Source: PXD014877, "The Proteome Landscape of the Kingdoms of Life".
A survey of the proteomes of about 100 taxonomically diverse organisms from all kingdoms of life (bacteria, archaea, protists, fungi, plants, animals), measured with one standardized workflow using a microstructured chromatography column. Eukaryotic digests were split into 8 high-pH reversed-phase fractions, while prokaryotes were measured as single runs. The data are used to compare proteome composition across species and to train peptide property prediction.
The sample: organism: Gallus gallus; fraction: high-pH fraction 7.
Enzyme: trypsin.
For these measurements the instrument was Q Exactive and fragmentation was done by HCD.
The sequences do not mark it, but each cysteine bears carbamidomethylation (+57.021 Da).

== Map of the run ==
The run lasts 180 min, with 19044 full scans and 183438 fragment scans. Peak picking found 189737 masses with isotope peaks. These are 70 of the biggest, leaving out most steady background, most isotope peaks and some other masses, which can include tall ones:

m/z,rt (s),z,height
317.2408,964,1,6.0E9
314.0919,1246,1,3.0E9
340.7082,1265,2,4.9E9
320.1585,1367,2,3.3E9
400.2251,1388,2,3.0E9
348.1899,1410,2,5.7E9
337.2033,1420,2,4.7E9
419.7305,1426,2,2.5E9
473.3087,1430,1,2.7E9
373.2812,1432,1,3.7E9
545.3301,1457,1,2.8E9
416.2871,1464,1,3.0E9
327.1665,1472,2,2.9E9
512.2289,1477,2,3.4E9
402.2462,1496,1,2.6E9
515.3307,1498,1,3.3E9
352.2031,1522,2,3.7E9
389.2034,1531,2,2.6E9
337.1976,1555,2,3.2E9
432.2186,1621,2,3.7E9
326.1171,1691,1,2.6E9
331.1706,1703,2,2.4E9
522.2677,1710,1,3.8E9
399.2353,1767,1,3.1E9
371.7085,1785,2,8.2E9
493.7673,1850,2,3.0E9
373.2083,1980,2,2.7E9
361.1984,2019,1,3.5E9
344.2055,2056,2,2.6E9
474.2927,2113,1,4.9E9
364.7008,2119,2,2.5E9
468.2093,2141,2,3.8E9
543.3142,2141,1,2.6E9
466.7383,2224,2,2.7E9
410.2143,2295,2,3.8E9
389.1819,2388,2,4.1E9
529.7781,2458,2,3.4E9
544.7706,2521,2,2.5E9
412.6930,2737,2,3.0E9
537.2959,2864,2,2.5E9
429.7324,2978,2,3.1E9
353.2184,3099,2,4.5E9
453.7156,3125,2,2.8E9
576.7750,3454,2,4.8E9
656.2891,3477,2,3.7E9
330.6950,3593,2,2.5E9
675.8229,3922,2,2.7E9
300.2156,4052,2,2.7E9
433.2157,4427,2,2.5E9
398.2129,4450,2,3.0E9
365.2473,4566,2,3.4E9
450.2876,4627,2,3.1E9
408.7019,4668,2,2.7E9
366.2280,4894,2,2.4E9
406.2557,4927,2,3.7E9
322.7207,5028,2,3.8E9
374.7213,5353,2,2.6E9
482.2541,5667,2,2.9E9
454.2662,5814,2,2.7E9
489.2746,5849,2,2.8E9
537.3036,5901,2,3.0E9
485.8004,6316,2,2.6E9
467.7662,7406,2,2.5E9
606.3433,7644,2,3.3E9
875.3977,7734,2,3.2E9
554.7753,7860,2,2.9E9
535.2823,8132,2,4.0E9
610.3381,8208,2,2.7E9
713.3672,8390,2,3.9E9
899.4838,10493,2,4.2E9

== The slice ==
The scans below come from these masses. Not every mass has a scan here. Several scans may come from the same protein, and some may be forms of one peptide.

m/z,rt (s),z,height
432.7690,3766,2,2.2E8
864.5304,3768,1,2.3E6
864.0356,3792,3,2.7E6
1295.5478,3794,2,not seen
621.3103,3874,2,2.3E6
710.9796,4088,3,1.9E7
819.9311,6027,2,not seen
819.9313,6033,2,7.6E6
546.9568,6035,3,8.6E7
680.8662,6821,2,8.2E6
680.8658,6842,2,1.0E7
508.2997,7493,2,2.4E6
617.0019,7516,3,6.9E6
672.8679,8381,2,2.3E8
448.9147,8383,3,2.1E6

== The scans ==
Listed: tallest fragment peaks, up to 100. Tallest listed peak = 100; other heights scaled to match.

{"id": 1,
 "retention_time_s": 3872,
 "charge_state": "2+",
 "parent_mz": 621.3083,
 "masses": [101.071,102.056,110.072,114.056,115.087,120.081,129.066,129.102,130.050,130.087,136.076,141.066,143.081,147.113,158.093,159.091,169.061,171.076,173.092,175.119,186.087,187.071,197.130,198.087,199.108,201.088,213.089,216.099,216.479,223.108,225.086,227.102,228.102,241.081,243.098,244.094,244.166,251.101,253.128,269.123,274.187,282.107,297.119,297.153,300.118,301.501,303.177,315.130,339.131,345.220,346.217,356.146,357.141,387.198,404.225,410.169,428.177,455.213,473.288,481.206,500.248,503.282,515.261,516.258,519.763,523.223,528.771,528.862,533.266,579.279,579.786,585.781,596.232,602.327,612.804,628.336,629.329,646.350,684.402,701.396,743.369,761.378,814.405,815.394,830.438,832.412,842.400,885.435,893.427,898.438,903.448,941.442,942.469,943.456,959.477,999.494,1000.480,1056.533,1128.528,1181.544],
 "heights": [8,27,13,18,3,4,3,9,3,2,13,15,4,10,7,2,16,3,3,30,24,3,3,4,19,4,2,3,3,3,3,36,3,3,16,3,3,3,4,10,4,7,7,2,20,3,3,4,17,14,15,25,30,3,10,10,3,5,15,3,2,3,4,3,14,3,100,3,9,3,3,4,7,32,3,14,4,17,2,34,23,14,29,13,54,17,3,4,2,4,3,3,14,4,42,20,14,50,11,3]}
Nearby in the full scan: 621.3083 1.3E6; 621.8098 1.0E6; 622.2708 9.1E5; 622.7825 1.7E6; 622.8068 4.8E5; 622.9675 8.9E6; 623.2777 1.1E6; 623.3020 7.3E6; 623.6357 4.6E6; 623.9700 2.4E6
Match: ANPEEVEQAVR
Confidence: 99%
Source protein: Helicase with zinc finger 2 (HELZ2, A0A8V0YW63)
Peaks accounted for: 101.07 Imm-Q, 102.06 Imm-E, 158.09 a2, 169.06 b2-NH3, 175.12 y1, 186.09 b2, 199.11 int PE-CO, 227.10 int PE, 274.19 y2, 345.22 y3, 356.15 int PEE, 455.21 int PEEV, 473.29 y4, 519.76 y9-H2O++, 528.77 y9++, 602.33 y5, 612.80 precursor-NH3++, 701.40 y6, 830.44 y7, 959.48 y8, 1056.53 y9

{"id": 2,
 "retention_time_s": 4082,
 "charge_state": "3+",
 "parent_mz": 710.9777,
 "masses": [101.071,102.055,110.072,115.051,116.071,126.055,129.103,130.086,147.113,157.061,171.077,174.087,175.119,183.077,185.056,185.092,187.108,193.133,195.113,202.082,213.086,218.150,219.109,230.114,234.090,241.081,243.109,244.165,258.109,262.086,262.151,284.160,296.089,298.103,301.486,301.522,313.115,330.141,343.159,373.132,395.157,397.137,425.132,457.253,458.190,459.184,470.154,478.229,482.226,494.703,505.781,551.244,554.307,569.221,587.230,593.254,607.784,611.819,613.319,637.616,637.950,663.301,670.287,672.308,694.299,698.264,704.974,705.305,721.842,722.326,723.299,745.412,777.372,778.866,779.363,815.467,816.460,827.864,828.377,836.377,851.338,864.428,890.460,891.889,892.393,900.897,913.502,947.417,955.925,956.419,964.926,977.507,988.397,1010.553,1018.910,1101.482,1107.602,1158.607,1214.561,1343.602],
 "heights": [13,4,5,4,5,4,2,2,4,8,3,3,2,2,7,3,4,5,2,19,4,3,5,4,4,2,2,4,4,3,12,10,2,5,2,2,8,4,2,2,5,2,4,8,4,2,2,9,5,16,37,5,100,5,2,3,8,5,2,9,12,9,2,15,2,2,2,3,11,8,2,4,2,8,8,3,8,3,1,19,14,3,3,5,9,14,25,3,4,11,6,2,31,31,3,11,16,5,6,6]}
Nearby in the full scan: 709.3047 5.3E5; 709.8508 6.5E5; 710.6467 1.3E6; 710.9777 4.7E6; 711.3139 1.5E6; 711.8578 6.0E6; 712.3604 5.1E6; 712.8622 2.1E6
Match: SNQEDNVELIHEEDSESR via the M+1 peak
Confidence: 99%
Source protein: Serine/threonine-protein kinase RIO2 (RIOK2, A0A8V0YJP9)
Peaks accounted for: 101.07 Imm-Q, 102.06 Imm-E, 110.07 Imm-H, 174.09 a2, 175.12 y1, 185.06 b2-NH3, 202.08 b2, 262.15 y2, 313.12 b3-NH3, 330.14 b3, 343.16 int NVE, 458.19 int EDNV, 459.18 b4, 478.23 y4, 494.70 y8++, 551.24 y9++, 593.25 y5, 607.78 y10++, 663.30 y11-H2O++, 672.31 y11++, 704.97 precursor-NH3+++, 705.31 precursor-NH3+++ isotope, 721.84 y12++, 778.87 y13++, 779.36 y13++ isotope, 827.86 y14-NH3++, 836.38 y14++, 851.34 y7, 891.89 y15-H2O++, 892.39 y15-NH3++, 900.90 y15++, 955.93 y16-H2O++, 956.42 y16-NH3++, 964.93 y16++, 988.40 y8, 1101.48 y9, 1214.56 y10, 1343.60 y11

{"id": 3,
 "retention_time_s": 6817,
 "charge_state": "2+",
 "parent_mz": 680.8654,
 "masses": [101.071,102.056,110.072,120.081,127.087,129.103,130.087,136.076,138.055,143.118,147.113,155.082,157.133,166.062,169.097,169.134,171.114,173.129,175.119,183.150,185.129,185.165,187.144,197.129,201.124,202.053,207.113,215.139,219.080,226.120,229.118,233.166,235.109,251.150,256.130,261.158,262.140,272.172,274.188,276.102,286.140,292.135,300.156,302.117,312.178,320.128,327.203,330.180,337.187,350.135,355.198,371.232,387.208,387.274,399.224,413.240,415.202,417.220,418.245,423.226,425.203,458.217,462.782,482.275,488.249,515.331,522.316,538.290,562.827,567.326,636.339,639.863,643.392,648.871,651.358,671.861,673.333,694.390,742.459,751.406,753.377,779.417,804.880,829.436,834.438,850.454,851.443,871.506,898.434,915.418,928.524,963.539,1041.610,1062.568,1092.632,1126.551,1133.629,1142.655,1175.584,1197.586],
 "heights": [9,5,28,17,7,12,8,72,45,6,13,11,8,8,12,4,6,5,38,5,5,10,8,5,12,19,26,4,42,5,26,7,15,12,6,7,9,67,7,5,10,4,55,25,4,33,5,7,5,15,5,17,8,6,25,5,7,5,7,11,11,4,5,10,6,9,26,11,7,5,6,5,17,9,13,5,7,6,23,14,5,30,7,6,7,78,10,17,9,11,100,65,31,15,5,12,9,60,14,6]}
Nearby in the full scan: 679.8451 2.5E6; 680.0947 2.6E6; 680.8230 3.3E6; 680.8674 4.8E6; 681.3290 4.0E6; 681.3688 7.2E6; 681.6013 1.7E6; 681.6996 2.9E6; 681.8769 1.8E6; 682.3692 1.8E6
Match: AM(ox)TLGEVQQLVR
Confidence: 99%
Source protein: 26S proteasome non-ATPase regulatory subunit 9 (PSMD9, A0A8V1A2Q7)
Peaks accounted for: 101.07 Imm-Q, 102.06 Imm-E, 155.08 b2-CH4SO, 175.12 y1, 219.08 b2, 256.13 b3-CH4SO, 274.19 y2, 286.14 int GEV, 292.14 a3, 300.16 int LGE, 302.12 b3-H2O, 320.13 b3, 387.27 y3, 399.22 int LGEV, 415.20 b4-H2O, 515.33 y4, 562.83 y10-H2O++, 636.34 y11-H2O++, 643.39 y5, 648.87 precursor-CH4SO++, 671.86 precursor-H2O++, 742.46 y6, 871.51 y7, 928.52 y8, 1041.61 y9, 1142.66 y10

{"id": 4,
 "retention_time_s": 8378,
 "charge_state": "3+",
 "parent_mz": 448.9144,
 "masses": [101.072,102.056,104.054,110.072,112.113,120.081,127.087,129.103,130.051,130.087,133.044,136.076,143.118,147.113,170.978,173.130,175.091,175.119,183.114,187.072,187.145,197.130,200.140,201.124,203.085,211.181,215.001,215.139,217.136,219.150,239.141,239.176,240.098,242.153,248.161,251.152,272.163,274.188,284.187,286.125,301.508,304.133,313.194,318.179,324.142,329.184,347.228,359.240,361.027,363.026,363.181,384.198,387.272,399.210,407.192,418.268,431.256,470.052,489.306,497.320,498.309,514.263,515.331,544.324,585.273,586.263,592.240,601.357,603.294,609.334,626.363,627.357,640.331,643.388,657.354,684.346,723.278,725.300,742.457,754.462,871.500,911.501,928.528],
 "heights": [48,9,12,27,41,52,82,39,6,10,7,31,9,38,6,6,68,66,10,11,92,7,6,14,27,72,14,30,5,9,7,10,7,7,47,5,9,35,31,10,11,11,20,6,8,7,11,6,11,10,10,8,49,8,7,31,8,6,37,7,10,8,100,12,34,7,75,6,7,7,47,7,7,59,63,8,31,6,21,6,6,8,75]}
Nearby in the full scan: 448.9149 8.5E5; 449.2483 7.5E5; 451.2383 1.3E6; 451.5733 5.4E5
Compared with scan 3, this peptide measures about 15.99 Da lighter. Recurring here: that scan's y1, y2, y3, y4, y5, y6, y7 and y8. Moved by the same mass: that scan's b2 to 203.09, b3 to 304.13.
Match: AMTLGEVQQLVR
Confidence: 99%
Source protein: 26S proteasome non-ATPase regulatory subunit 9 (PSMD9, A0A8V1A2Q7)
Peaks accounted for: 101.07 Imm-Q, 102.06 Imm-E, 104.05 Imm-M, 175.09 a2, 175.12 y1, 203.09 b2, 272.16 int TLG, 274.19 y2, 286.13 b3-H2O, 304.13 b3, 387.27 y3, 399.21 b4-H2O, 497.32 y4-H2O, 498.31 y4-NH3, 515.33 y4, 585.27 b6-H2O, 626.36 y5-NH3, 643.39 y5, 684.35 b7-H2O, 742.46 y6, 871.50 y7, 911.50 y8-NH3, 928.53 y8

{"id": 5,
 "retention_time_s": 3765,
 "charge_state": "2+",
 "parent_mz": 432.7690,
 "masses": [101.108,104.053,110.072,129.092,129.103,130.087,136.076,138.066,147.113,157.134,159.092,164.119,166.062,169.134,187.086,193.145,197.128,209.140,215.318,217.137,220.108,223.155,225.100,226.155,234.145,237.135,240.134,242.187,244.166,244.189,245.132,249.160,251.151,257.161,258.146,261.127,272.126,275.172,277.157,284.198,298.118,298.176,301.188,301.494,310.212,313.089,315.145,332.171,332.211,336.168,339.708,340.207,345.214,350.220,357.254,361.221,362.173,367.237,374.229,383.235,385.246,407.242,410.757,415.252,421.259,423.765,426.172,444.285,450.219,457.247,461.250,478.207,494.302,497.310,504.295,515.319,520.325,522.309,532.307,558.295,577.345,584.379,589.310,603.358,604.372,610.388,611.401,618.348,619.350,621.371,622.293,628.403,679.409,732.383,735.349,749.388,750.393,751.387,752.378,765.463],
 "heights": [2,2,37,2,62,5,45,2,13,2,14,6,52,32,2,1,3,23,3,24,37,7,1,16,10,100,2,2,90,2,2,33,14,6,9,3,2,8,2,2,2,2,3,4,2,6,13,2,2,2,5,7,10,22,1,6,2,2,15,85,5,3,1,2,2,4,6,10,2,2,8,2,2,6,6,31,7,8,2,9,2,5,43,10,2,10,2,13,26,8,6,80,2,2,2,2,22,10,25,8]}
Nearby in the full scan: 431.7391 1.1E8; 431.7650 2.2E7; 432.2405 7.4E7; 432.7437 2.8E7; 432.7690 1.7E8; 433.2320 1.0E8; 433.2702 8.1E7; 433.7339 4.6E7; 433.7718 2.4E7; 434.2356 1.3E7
Match: VHLGLTPK
Confidence: 95%
Source protein: 26S proteasome non-ATPase regulatory subunit 9 (PSMD9, A0A8V1A2Q7)
Peaks accounted for: 101.11 Imm-K, 110.07 Imm-H, 129.10 y1-H2O, 130.09 y1-NH3, 147.11 y1, 209.14 a2, 223.16 int HL-CO, 226.16 y2-H2O, 237.14 b2, 244.17 y2, 249.16 y5-H2O++, 251.15 int HL, 284.20 int LGL, 332.21 b3-H2O, 345.21 y3, 350.22 b3, 374.23 y7-H2O++, 383.24 y7++, 385.25 int LGLT, 407.24 b4, 421.26 int HLGL, 423.77 precursor-H2O++, 497.31 y5-H2O, 515.32 y5, 520.33 b5, 603.36 b6-H2O, 610.39 y6-H2O, 621.37 b6, 628.40 y6, 765.46 y7

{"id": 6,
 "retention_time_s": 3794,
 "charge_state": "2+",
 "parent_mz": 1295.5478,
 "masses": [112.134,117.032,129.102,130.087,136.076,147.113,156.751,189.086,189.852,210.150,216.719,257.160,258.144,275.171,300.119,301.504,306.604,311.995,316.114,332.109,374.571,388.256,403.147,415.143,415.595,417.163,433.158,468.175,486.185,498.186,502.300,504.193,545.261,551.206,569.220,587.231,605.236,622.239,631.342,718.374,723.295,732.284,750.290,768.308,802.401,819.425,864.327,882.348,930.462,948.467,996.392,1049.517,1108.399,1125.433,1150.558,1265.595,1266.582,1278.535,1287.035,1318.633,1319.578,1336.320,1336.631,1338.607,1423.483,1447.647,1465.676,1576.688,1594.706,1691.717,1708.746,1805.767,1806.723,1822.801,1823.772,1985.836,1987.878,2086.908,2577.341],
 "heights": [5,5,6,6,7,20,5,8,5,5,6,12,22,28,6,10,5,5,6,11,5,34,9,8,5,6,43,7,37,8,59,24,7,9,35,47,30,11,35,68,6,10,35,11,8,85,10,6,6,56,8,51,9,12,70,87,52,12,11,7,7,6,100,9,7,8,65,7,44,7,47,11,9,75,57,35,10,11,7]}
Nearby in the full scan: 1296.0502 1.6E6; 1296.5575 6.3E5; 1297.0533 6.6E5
Match: TSEDATYNNEEADTTETSENLQK
Confidence: 99%
Source protein: Serine/threonine-protein kinase RIO2 (RIOK2, A0A8V0YJP9)
Peaks accounted for: 129.10 y1-H2O, 130.09 y1-NH3, 136.08 Imm-Y, 147.11 y1, 189.09 b2, 257.16 y2-H2O, 258.14 y2-NH3, 275.17 y2, 300.12 b3-H2O, 316.11 int EDA, 332.11 int SED, 388.26 y3, 403.15 int SEDA, 415.14 b4-H2O, 417.16 int EDAT, 433.16 b4, 486.19 b5-H2O, 502.30 y4, 504.19 b5, 587.23 b6-H2O, 605.24 b6, 631.34 y5, 718.37 y6, 750.29 b7-H2O, 768.31 b7, 802.40 y7-NH3, 819.43 y7, 864.33 b8-H2O, 882.35 b8, 930.46 y8-H2O, 948.47 y8, 996.39 b9, 1049.52 y9, 1108.40 b10-NH3, 1125.43 b10, 1150.56 y10, 1265.60 y11, 1287.04 precursor-NH3++, 1318.63 y12-H2O, 1319.58 y12-NH3, 1336.63 y12, 1447.65 y13-H2O, 1465.68 y13, 1576.69 y14-H2O, 1594.71 y14, 1691.72 y15-NH3, 1708.75 y15, 1805.77 y16-NH3, 1822.80 y16, 1985.84 y17, 2086.91 y18

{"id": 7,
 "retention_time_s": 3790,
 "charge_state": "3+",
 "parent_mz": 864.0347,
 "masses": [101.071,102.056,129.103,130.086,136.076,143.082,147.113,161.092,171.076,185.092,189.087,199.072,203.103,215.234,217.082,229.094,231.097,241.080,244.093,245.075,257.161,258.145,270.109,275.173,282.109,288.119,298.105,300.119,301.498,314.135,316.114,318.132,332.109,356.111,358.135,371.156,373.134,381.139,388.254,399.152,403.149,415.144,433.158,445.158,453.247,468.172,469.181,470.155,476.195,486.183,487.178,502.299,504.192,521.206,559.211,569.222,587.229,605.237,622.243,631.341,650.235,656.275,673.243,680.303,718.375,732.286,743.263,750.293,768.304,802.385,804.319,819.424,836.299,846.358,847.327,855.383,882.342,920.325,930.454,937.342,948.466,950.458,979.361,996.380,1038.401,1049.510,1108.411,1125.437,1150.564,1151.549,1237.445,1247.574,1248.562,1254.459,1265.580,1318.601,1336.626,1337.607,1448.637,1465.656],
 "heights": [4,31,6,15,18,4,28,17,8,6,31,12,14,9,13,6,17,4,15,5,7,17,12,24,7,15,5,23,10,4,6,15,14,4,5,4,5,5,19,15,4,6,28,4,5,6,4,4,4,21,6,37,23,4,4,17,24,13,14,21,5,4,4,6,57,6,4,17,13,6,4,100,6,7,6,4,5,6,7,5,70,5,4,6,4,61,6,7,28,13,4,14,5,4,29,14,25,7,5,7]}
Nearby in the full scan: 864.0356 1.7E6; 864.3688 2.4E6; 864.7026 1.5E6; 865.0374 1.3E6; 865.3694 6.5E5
Same neutral mass as scan 6, in a different charge state and at about the same time. Shared peaks include scan 6's y6, y7, y8, y9, y10, y11, y12 and y13.
Match: TSEDATYNNEEADTTETSENLQK
Confidence: 99%
Source protein: Serine/threonine-protein kinase RIO2 (RIOK2, A0A8V0YJP9)
Peaks accounted for: 101.07 Imm-Q, 102.06 Imm-E, 129.10 y1-H2O, 130.09 y1-NH3, 136.08 Imm-Y, 147.11 y1, 161.09 a2, 171.08 b2-H2O, 185.09 int TT-H2O, 189.09 b2, 199.07 int SE-H2O, 203.10 int TT, 217.08 int SE, 229.09 int NN, 231.10 int TE, 244.09 int NE, 245.08 int ED, 257.16 y2-H2O, 258.15 y2-NH3, 270.11 int DAT-H2O, 275.17 y2, 288.12 int DAT, 298.11 int EDA-H2O, 300.12 b3-H2O, 316.11 int EDA, 318.13 b3, 332.11 int SED, 358.14 int NNE, 373.13 int NEE, 388.25 y3, 403.15 int SEDA, 415.14 b4-H2O, 433.16 b4, 445.16 int EEAD, 476.20 a5, 486.18 b5-H2O, 487.18 int NNEE, 502.30 y4, 504.19 b5, 587.23 b6-H2O, 605.24 b6, 631.34 y5, 718.38 y6, 750.29 b7-H2O, 768.30 b7, 802.39 y7-NH3, 819.42 y7, 846.36 y15-NH3++, 882.34 b8, 930.45 y8-H2O, 948.47 y8, 979.36 b9-NH3, 996.38 b9, 1049.51 y9, 1108.41 b10-NH3, 1125.44 b10, 1150.56 y10, 1237.45 b11-NH3, 1247.57 y11-H2O, 1248.56 y11-NH3, 1254.46 b11, 1265.58 y11, 1318.60 y12-H2O, 1336.63 y12, 1448.64 y13-NH3, 1465.66 y13

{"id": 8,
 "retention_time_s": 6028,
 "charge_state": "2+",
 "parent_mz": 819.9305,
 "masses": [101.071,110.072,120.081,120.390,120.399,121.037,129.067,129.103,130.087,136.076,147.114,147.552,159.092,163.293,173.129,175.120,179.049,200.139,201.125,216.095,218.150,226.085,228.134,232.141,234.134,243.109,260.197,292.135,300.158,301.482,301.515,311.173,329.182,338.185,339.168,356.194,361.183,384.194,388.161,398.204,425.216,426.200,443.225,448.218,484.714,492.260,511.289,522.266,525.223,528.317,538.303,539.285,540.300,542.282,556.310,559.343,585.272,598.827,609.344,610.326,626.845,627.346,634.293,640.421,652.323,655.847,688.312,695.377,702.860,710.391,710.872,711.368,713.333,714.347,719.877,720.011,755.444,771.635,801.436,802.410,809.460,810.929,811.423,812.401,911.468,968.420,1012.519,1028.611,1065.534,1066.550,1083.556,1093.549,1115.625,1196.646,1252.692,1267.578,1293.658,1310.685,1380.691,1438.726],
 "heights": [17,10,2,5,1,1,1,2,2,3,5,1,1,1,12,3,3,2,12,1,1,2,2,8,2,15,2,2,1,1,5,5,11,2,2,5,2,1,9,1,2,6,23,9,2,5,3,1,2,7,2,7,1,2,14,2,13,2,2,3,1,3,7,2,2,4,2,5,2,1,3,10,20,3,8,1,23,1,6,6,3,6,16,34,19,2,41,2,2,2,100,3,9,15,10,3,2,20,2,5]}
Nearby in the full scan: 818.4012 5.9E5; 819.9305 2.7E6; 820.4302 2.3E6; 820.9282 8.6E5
Match: SLQNIATVVQHSEGR
Confidence: 99%
Source protein: 26S proteasome non-ATPase regulatory subunit 9 (PSMD9, A0A8V1A2Q7)
Peaks accounted for: 101.07 Imm-Q, 110.07 Imm-H, 173.13 a2, 175.12 y1, 200.14 int NI-CO, 201.13 b2, 228.13 int NI, 232.14 y2, 243.11 int QN, 311.17 b3-H2O, 329.18 b3, 356.19 int LQN, 361.18 y3, 425.22 b4-H2O, 426.20 b4-NH3, 443.23 b4, 448.22 y4, 528.32 a5, 538.30 b5-H2O, 539.29 b5-NH3, 542.28 y10++, 556.31 b5, 585.27 y5, 598.83 y11++, 609.34 b6-H2O, 610.33 b6-NH3, 627.35 b6, 655.85 y12++, 710.39 b7-H2O, 710.87 y13-H2O++, 711.37 b7-NH3, 713.33 y6, 719.88 y13++, 809.46 b8-H2O, 810.93 precursor-H2O++, 811.42 precursor-NH3++, 812.40 y7, 911.47 y8, 1012.52 y9, 1065.53 y10-H2O, 1083.56 y10, 1196.65 y11, 1293.66 y12-NH3, 1310.69 y12, 1438.73 y13

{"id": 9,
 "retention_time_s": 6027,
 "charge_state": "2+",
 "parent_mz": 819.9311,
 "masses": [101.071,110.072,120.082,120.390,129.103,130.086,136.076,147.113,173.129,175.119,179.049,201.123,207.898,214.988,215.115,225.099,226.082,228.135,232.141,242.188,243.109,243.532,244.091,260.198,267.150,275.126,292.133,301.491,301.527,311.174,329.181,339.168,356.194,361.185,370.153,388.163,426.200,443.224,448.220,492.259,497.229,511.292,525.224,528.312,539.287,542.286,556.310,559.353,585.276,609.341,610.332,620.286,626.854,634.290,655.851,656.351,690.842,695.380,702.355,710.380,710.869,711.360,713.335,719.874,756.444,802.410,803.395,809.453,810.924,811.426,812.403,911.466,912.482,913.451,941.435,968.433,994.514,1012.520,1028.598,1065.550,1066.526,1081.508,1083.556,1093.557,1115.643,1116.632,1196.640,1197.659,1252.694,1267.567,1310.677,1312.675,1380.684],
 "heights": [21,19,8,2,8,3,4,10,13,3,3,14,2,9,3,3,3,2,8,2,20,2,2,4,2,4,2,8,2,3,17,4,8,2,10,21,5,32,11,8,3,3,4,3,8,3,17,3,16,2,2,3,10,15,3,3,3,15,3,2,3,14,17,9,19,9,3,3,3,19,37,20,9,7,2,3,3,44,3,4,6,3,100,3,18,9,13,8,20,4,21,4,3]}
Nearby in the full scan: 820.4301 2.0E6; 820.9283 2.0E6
Same precursor as scan 8 and at about the same time. The peaks in common include scan 8's y8, y9, y10, y10++, y11, y12, y12++ and y13++.
Match: SLQNIATVVQHSEGR
Confidence: 99%
Source protein: 26S proteasome non-ATPase regulatory subunit 9 (PSMD9, A0A8V1A2Q7)
Peaks accounted for: 101.07 Imm-Q, 110.07 Imm-H, 173.13 a2, 175.12 y1, 201.12 b2, 215.12 y2-NH3, 225.10 int HS, 228.14 int NI, 232.14 y2, 243.11 int QN, 311.17 b3-H2O, 329.18 b3, 356.19 int LQN, 361.19 y3, 426.20 b4-NH3, 443.22 b4, 448.22 y4, 528.31 a5, 539.29 b5-NH3, 542.29 y10++, 556.31 b5, 585.28 y5, 609.34 b6-H2O, 655.85 y12++, 656.35 y12++ isotope, 710.38 b7-H2O, 710.87 y13-H2O++, 713.34 y6, 719.87 y13++, 809.45 b8-H2O, 810.92 precursor-H2O++, 811.43 precursor-NH3++, 812.40 y7, 911.47 y8, 994.51 y9-H2O, 1012.52 y9, 1065.55 y10-H2O, 1066.53 y10-NH3, 1083.56 y10, 1196.64 y11, 1310.68 y12

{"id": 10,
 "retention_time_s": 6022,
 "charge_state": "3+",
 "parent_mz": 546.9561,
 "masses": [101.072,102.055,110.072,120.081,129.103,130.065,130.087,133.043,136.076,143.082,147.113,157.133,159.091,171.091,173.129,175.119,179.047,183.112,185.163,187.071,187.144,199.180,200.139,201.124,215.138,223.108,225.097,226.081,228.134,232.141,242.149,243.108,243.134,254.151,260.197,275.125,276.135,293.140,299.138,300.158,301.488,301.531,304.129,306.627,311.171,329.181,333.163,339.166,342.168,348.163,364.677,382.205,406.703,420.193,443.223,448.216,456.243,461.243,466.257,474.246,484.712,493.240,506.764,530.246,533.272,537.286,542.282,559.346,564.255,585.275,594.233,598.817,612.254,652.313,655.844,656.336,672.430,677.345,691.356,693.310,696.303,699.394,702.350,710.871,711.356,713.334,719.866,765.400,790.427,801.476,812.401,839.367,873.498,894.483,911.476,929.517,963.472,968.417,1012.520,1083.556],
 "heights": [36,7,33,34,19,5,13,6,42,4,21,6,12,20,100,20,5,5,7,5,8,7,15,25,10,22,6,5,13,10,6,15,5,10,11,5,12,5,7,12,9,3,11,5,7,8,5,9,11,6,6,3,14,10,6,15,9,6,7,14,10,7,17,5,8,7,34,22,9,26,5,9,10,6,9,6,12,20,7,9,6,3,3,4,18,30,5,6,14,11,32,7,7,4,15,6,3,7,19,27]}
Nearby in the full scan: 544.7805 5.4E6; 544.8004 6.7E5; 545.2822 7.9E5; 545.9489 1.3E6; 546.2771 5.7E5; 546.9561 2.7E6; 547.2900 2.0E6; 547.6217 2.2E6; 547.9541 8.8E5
The same neutral mass as scan 8, at another charge and at about the same time. Recurring here: that scan's y6, y7, y8, y9, y10, y10++, y11++ and y12++.
Match: SLQNIATVVQHSEGR
Confidence: 99%
Source protein: 26S proteasome non-ATPase regulatory subunit 9 (PSMD9, A0A8V1A2Q7)
Peaks accounted for: 101.07 Imm-Q, 102.06 Imm-E, 110.07 Imm-H, 173.13 a2, 175.12 y1, 183.11 b2-H2O, 187.07 int EG, 200.14 int NI-CO, 201.12 b2, 225.10 int HS, 228.13 int NI, 232.14 y2, 242.15 int LQ, 243.11 int QN, 293.14 y5++, 311.17 b3-H2O, 329.18 b3, 348.16 y6-H2O++, 406.70 y7++, 443.22 b4, 448.22 y4, 456.24 y8++, 506.76 y9++, 533.27 y10-H2O++, 542.28 y10++, 585.28 y5, 598.82 y11++, 655.84 y12++, 696.30 y6-NH3, 710.87 y13-H2O++, 713.33 y6, 812.40 y7, 911.48 y8, 1012.52 y9, 1083.56 y10

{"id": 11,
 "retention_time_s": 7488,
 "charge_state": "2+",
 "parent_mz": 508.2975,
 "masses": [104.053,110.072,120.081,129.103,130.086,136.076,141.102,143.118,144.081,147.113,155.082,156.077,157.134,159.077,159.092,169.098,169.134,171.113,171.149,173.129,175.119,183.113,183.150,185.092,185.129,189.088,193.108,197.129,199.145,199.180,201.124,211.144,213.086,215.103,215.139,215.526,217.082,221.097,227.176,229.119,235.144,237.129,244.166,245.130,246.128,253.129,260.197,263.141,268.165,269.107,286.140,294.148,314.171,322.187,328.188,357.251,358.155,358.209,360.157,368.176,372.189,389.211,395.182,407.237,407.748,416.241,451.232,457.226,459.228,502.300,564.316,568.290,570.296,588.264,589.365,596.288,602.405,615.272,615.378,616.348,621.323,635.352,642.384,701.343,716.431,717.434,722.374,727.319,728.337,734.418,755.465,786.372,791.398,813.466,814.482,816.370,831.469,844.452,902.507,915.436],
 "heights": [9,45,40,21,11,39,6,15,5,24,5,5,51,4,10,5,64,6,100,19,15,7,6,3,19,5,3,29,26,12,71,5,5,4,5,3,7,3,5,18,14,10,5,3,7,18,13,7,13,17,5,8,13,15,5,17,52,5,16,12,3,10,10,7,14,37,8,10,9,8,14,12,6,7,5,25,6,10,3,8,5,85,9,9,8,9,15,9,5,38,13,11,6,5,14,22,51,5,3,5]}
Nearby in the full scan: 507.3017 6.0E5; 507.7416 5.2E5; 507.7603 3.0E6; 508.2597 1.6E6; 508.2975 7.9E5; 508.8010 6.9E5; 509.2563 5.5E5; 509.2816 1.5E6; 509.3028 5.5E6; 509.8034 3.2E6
Match: LAPVALEFR
Confidence: 90%
Source protein: Helicase with zinc finger 2 (HELZ2, A0A8V0YW63)
Peaks accounted for: 120.08 Imm-F, 157.13 a2, 175.12 y1, 185.13 b2, 268.17 int APV, 314.17 int ALE, 322.19 y2, 407.24 y7-H2O++, 416.24 y7++, 451.23 y3, 564.32 y4, 635.35 y5, 734.42 y6, 813.47 y7-H2O, 831.47 y7, 902.51 y8

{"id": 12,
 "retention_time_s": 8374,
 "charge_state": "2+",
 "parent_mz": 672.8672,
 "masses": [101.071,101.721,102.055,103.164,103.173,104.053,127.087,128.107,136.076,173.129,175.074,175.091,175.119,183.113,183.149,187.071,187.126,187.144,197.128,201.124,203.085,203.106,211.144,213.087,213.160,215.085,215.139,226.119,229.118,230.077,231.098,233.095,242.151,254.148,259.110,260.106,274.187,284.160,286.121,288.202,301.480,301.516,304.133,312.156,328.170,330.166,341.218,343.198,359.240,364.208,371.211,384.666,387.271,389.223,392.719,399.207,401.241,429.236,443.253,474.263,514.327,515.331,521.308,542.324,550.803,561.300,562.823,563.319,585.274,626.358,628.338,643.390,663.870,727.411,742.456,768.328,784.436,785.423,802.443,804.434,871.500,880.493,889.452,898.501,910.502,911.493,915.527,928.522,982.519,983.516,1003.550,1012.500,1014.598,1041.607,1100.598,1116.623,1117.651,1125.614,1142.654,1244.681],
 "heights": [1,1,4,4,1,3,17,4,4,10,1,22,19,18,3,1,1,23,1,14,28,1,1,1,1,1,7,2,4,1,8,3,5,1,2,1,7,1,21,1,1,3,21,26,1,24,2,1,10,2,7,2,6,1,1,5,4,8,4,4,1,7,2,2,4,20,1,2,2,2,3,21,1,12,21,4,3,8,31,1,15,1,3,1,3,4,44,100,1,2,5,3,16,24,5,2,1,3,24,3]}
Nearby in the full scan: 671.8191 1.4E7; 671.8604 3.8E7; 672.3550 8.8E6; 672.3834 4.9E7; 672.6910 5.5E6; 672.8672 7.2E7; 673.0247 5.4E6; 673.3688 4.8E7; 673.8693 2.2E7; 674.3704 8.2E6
The same neutral mass as scan 4, in a different charge state and at about the same time. Recurring here: that scan's y1, y2, y3, y4, y5, y6, y7 and y8.
Match: AMTLGEVQQLVR
Confidence: 99%
Source protein: 26S proteasome non-ATPase regulatory subunit 9 (PSMD9, A0A8V1A2Q7)
Peaks accounted for: 101.07 Imm-Q, 102.06 Imm-E, 104.05 Imm-M, 175.09 a2, 175.12 y1, 187.07 int GE, 187.14 int TL-CO, 197.13 int TL-H2O, 203.09 b2, 213.16 int LV, 215.09 int MT-H2O, 215.14 int TL, 229.12 int EV, 233.10 int MT, 242.15 int QL, 274.19 y2, 286.12 b3-H2O, 304.13 b3, 341.22 int QLV, 387.27 y3, 399.21 b4-H2O, 515.33 y4, 521.31 y9++, 562.82 y10-H2O++, 563.32 y10-NH3++, 585.27 b6-H2O, 626.36 y5-NH3, 643.39 y5, 663.87 precursor-H2O++, 742.46 y6, 871.50 y7, 911.49 y8-NH3, 928.52 y8, 1041.61 y9, 1142.65 y10
Probable co-eluting peptide: VTEVLQLSDALR, charge 2, m/z 672.38; its peaks: 201.12 b2, 288.20 y2, 330.17 b3, 359.24 y3, 429.24 b4, 561.30 y5, 802.44 y7, 915.53 y8, 1014.60 y9, 1244.68 y11

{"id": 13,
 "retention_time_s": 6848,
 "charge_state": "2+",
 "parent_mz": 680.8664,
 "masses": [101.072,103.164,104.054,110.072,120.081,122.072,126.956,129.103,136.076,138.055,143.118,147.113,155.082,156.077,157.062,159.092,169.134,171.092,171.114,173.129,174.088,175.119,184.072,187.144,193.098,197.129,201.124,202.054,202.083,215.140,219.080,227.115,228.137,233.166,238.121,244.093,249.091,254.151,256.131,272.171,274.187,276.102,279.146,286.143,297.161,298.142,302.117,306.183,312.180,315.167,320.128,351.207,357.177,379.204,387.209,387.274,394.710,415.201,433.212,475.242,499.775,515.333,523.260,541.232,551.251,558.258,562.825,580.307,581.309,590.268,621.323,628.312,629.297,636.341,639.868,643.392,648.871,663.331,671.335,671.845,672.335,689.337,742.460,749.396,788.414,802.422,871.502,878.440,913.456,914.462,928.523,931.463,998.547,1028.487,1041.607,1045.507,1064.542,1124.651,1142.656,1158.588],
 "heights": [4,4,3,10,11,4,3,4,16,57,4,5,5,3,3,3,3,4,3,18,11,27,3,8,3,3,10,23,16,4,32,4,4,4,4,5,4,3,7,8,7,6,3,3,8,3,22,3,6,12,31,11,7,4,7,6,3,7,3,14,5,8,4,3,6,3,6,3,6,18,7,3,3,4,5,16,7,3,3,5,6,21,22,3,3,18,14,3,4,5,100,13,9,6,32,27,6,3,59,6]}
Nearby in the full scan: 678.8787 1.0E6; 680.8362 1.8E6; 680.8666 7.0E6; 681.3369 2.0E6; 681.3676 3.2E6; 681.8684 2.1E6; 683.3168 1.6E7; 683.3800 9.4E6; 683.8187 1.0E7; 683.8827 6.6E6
Same precursor as scan 3. Shared peaks include scan 3's y3, y4, y5, y6, y7, y8, y9 and y10.
Match: AM(ox)TLGEVQQLVR
Confidence: 99%
Source protein: 26S proteasome non-ATPase regulatory subunit 9 (PSMD9, A0A8V1A2Q7)
Peaks accounted for: 101.07 Imm-Q, 104.05 Imm-M, 143.12 int LG-CO, 155.08 b2-CH4SO, 171.11 int LG, 175.12 y1, 187.14 int TL-CO, 197.13 int TL-H2O, 215.14 int TL, 219.08 b2, 228.14 int VQ, 249.09 int M(ox)T, 256.13 b3-CH4SO, 274.19 y2, 286.14 int GEV, 302.12 b3-H2O, 320.13 b3, 357.18 int EVQ, 387.27 y3, 415.20 b4-H2O, 433.21 b4, 515.33 y4, 562.83 y10-H2O++, 636.34 y11-H2O++, 643.39 y5, 648.87 precursor-CH4SO++, 742.46 y6, 871.50 y7, 928.52 y8, 1041.61 y9, 1124.65 y10-H2O, 1142.66 y10

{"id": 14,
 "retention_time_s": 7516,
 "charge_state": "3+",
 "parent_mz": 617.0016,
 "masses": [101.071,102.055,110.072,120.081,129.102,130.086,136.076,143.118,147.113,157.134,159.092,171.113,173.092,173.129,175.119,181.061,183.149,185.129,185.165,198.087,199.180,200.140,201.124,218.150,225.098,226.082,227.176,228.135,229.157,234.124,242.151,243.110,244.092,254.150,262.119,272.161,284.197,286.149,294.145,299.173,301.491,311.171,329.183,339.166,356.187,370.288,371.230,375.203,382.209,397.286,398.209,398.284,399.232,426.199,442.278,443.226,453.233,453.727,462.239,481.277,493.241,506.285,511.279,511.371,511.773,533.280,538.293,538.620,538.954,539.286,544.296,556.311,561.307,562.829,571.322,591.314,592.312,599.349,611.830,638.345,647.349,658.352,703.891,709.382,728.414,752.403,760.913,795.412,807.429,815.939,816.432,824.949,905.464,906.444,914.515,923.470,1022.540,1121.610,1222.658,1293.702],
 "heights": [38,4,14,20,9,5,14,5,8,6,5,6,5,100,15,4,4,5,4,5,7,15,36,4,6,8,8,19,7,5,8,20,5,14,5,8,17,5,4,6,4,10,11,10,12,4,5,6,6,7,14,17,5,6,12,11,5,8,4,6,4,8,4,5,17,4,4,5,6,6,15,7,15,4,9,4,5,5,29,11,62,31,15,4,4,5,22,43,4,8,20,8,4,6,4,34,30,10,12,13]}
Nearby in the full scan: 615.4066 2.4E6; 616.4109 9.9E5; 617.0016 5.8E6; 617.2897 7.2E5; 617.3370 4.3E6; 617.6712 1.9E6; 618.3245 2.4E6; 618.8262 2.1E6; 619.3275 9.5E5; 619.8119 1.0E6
Relative to scan 9, this peptide measures about 210.14 Da heavier. The peaks in common include scan 9's b2, b3, b4 and b5. Moved by the same mass: that scan's y2 to 442.28 (y4 here), y3 to 571.32 (y5 here), y4 to 658.35 (y6 here), y5 to 795.41 (y7 here), y6 to 923.47 (y8 here).
Match: SLQNIATVVQHSEGRPL
Confidence: 99%
Source protein: 26S proteasome non-ATPase regulatory subunit 9 (PSMD9, A0A8V1A2Q7)
Peaks accounted for: 101.07 Imm-Q, 102.06 Imm-E, 110.07 Imm-H, 157.13 int IA-CO, 173.09 int AT, 173.13 a2, 185.13 int IA, 200.14 int NI-CO, 201.12 b2, 225.10 int HS, 228.14 int NI, 229.16 y2, 242.15 int LQ, 243.11 int QN, 254.15 int ATV-H2O, 272.16 int ATV, 299.17 int NIA, 311.17 b3-H2O, 329.18 b3, 371.23 int ATVV, 398.21 y7++, 426.20 b4-NH3, 442.28 y4, 443.23 b4, 453.23 y8-H2O++, 453.73 y8-NH3++, 462.24 y8++, 511.77 y9++, 539.29 b5-NH3, 556.31 b5, 561.31 y10++, 571.32 y5, 611.83 y11++, 638.35 y12-H2O++, 647.35 y12++, 658.35 y6, 703.89 y13++, 752.40 y14-NH3++, 760.91 y14++, 795.41 y7, 815.94 y15-H2O++, 816.43 y15-NH3++, 824.95 y15++, 905.46 y8-H2O, 906.44 y8-NH3, 923.47 y8, 1022.54 y9, 1121.61 y10, 1222.66 y11, 1293.70 y12

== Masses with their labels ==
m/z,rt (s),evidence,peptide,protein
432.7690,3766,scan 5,VHLGLTPK,PSMD9
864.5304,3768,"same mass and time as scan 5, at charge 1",VHLGLTPK,PSMD9
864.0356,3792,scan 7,TSEDATYNNEEADTTETSENLQK,RIOK2
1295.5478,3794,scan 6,TSEDATYNNEEADTTETSENLQK,RIOK2
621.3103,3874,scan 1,ANPEEVEQAVR,HELZ2
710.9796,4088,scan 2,SNQEDNVELIHEEDSESR via the M+1 peak,RIOK2
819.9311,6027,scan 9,SLQNIATVVQHSEGR,PSMD9
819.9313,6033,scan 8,SLQNIATVVQHSEGR,PSMD9
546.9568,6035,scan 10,SLQNIATVVQHSEGR,PSMD9
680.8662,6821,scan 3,AM(ox)TLGEVQQLVR,PSMD9
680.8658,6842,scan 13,AM(ox)TLGEVQQLVR,PSMD9
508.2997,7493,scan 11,LAPVALEFR,HELZ2
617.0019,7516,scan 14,SLQNIATVVQHSEGRPL,PSMD9
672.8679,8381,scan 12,AMTLGEVQQLVR,PSMD9
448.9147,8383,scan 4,AMTLGEVQQLVR,PSMD9

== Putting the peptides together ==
- Scans 1 and 11: 2 peptides of Helicase with zinc finger 2 (HELZ2, A0A8V0YW63). These scans cover residues 1791-1799 and 2661-2671 of its 2818 residues.
- Scans 2, 6 and 7: 2 peptides of Serine/threonine-protein kinase RIO2 (RIOK2, A0A8V0YJP9). These scans cover residues 346-386 of its 551 residues.
- Scans 3, 4, 5, 8, 9, 10, 12, 13 and 14: 4 peptides of 26S proteasome non-ATPase regulatory subunit 9 (PSMD9, A0A8V1A2Q7). These scans cover residues 137-148, 284-300 and 311-318 of its 335 residues.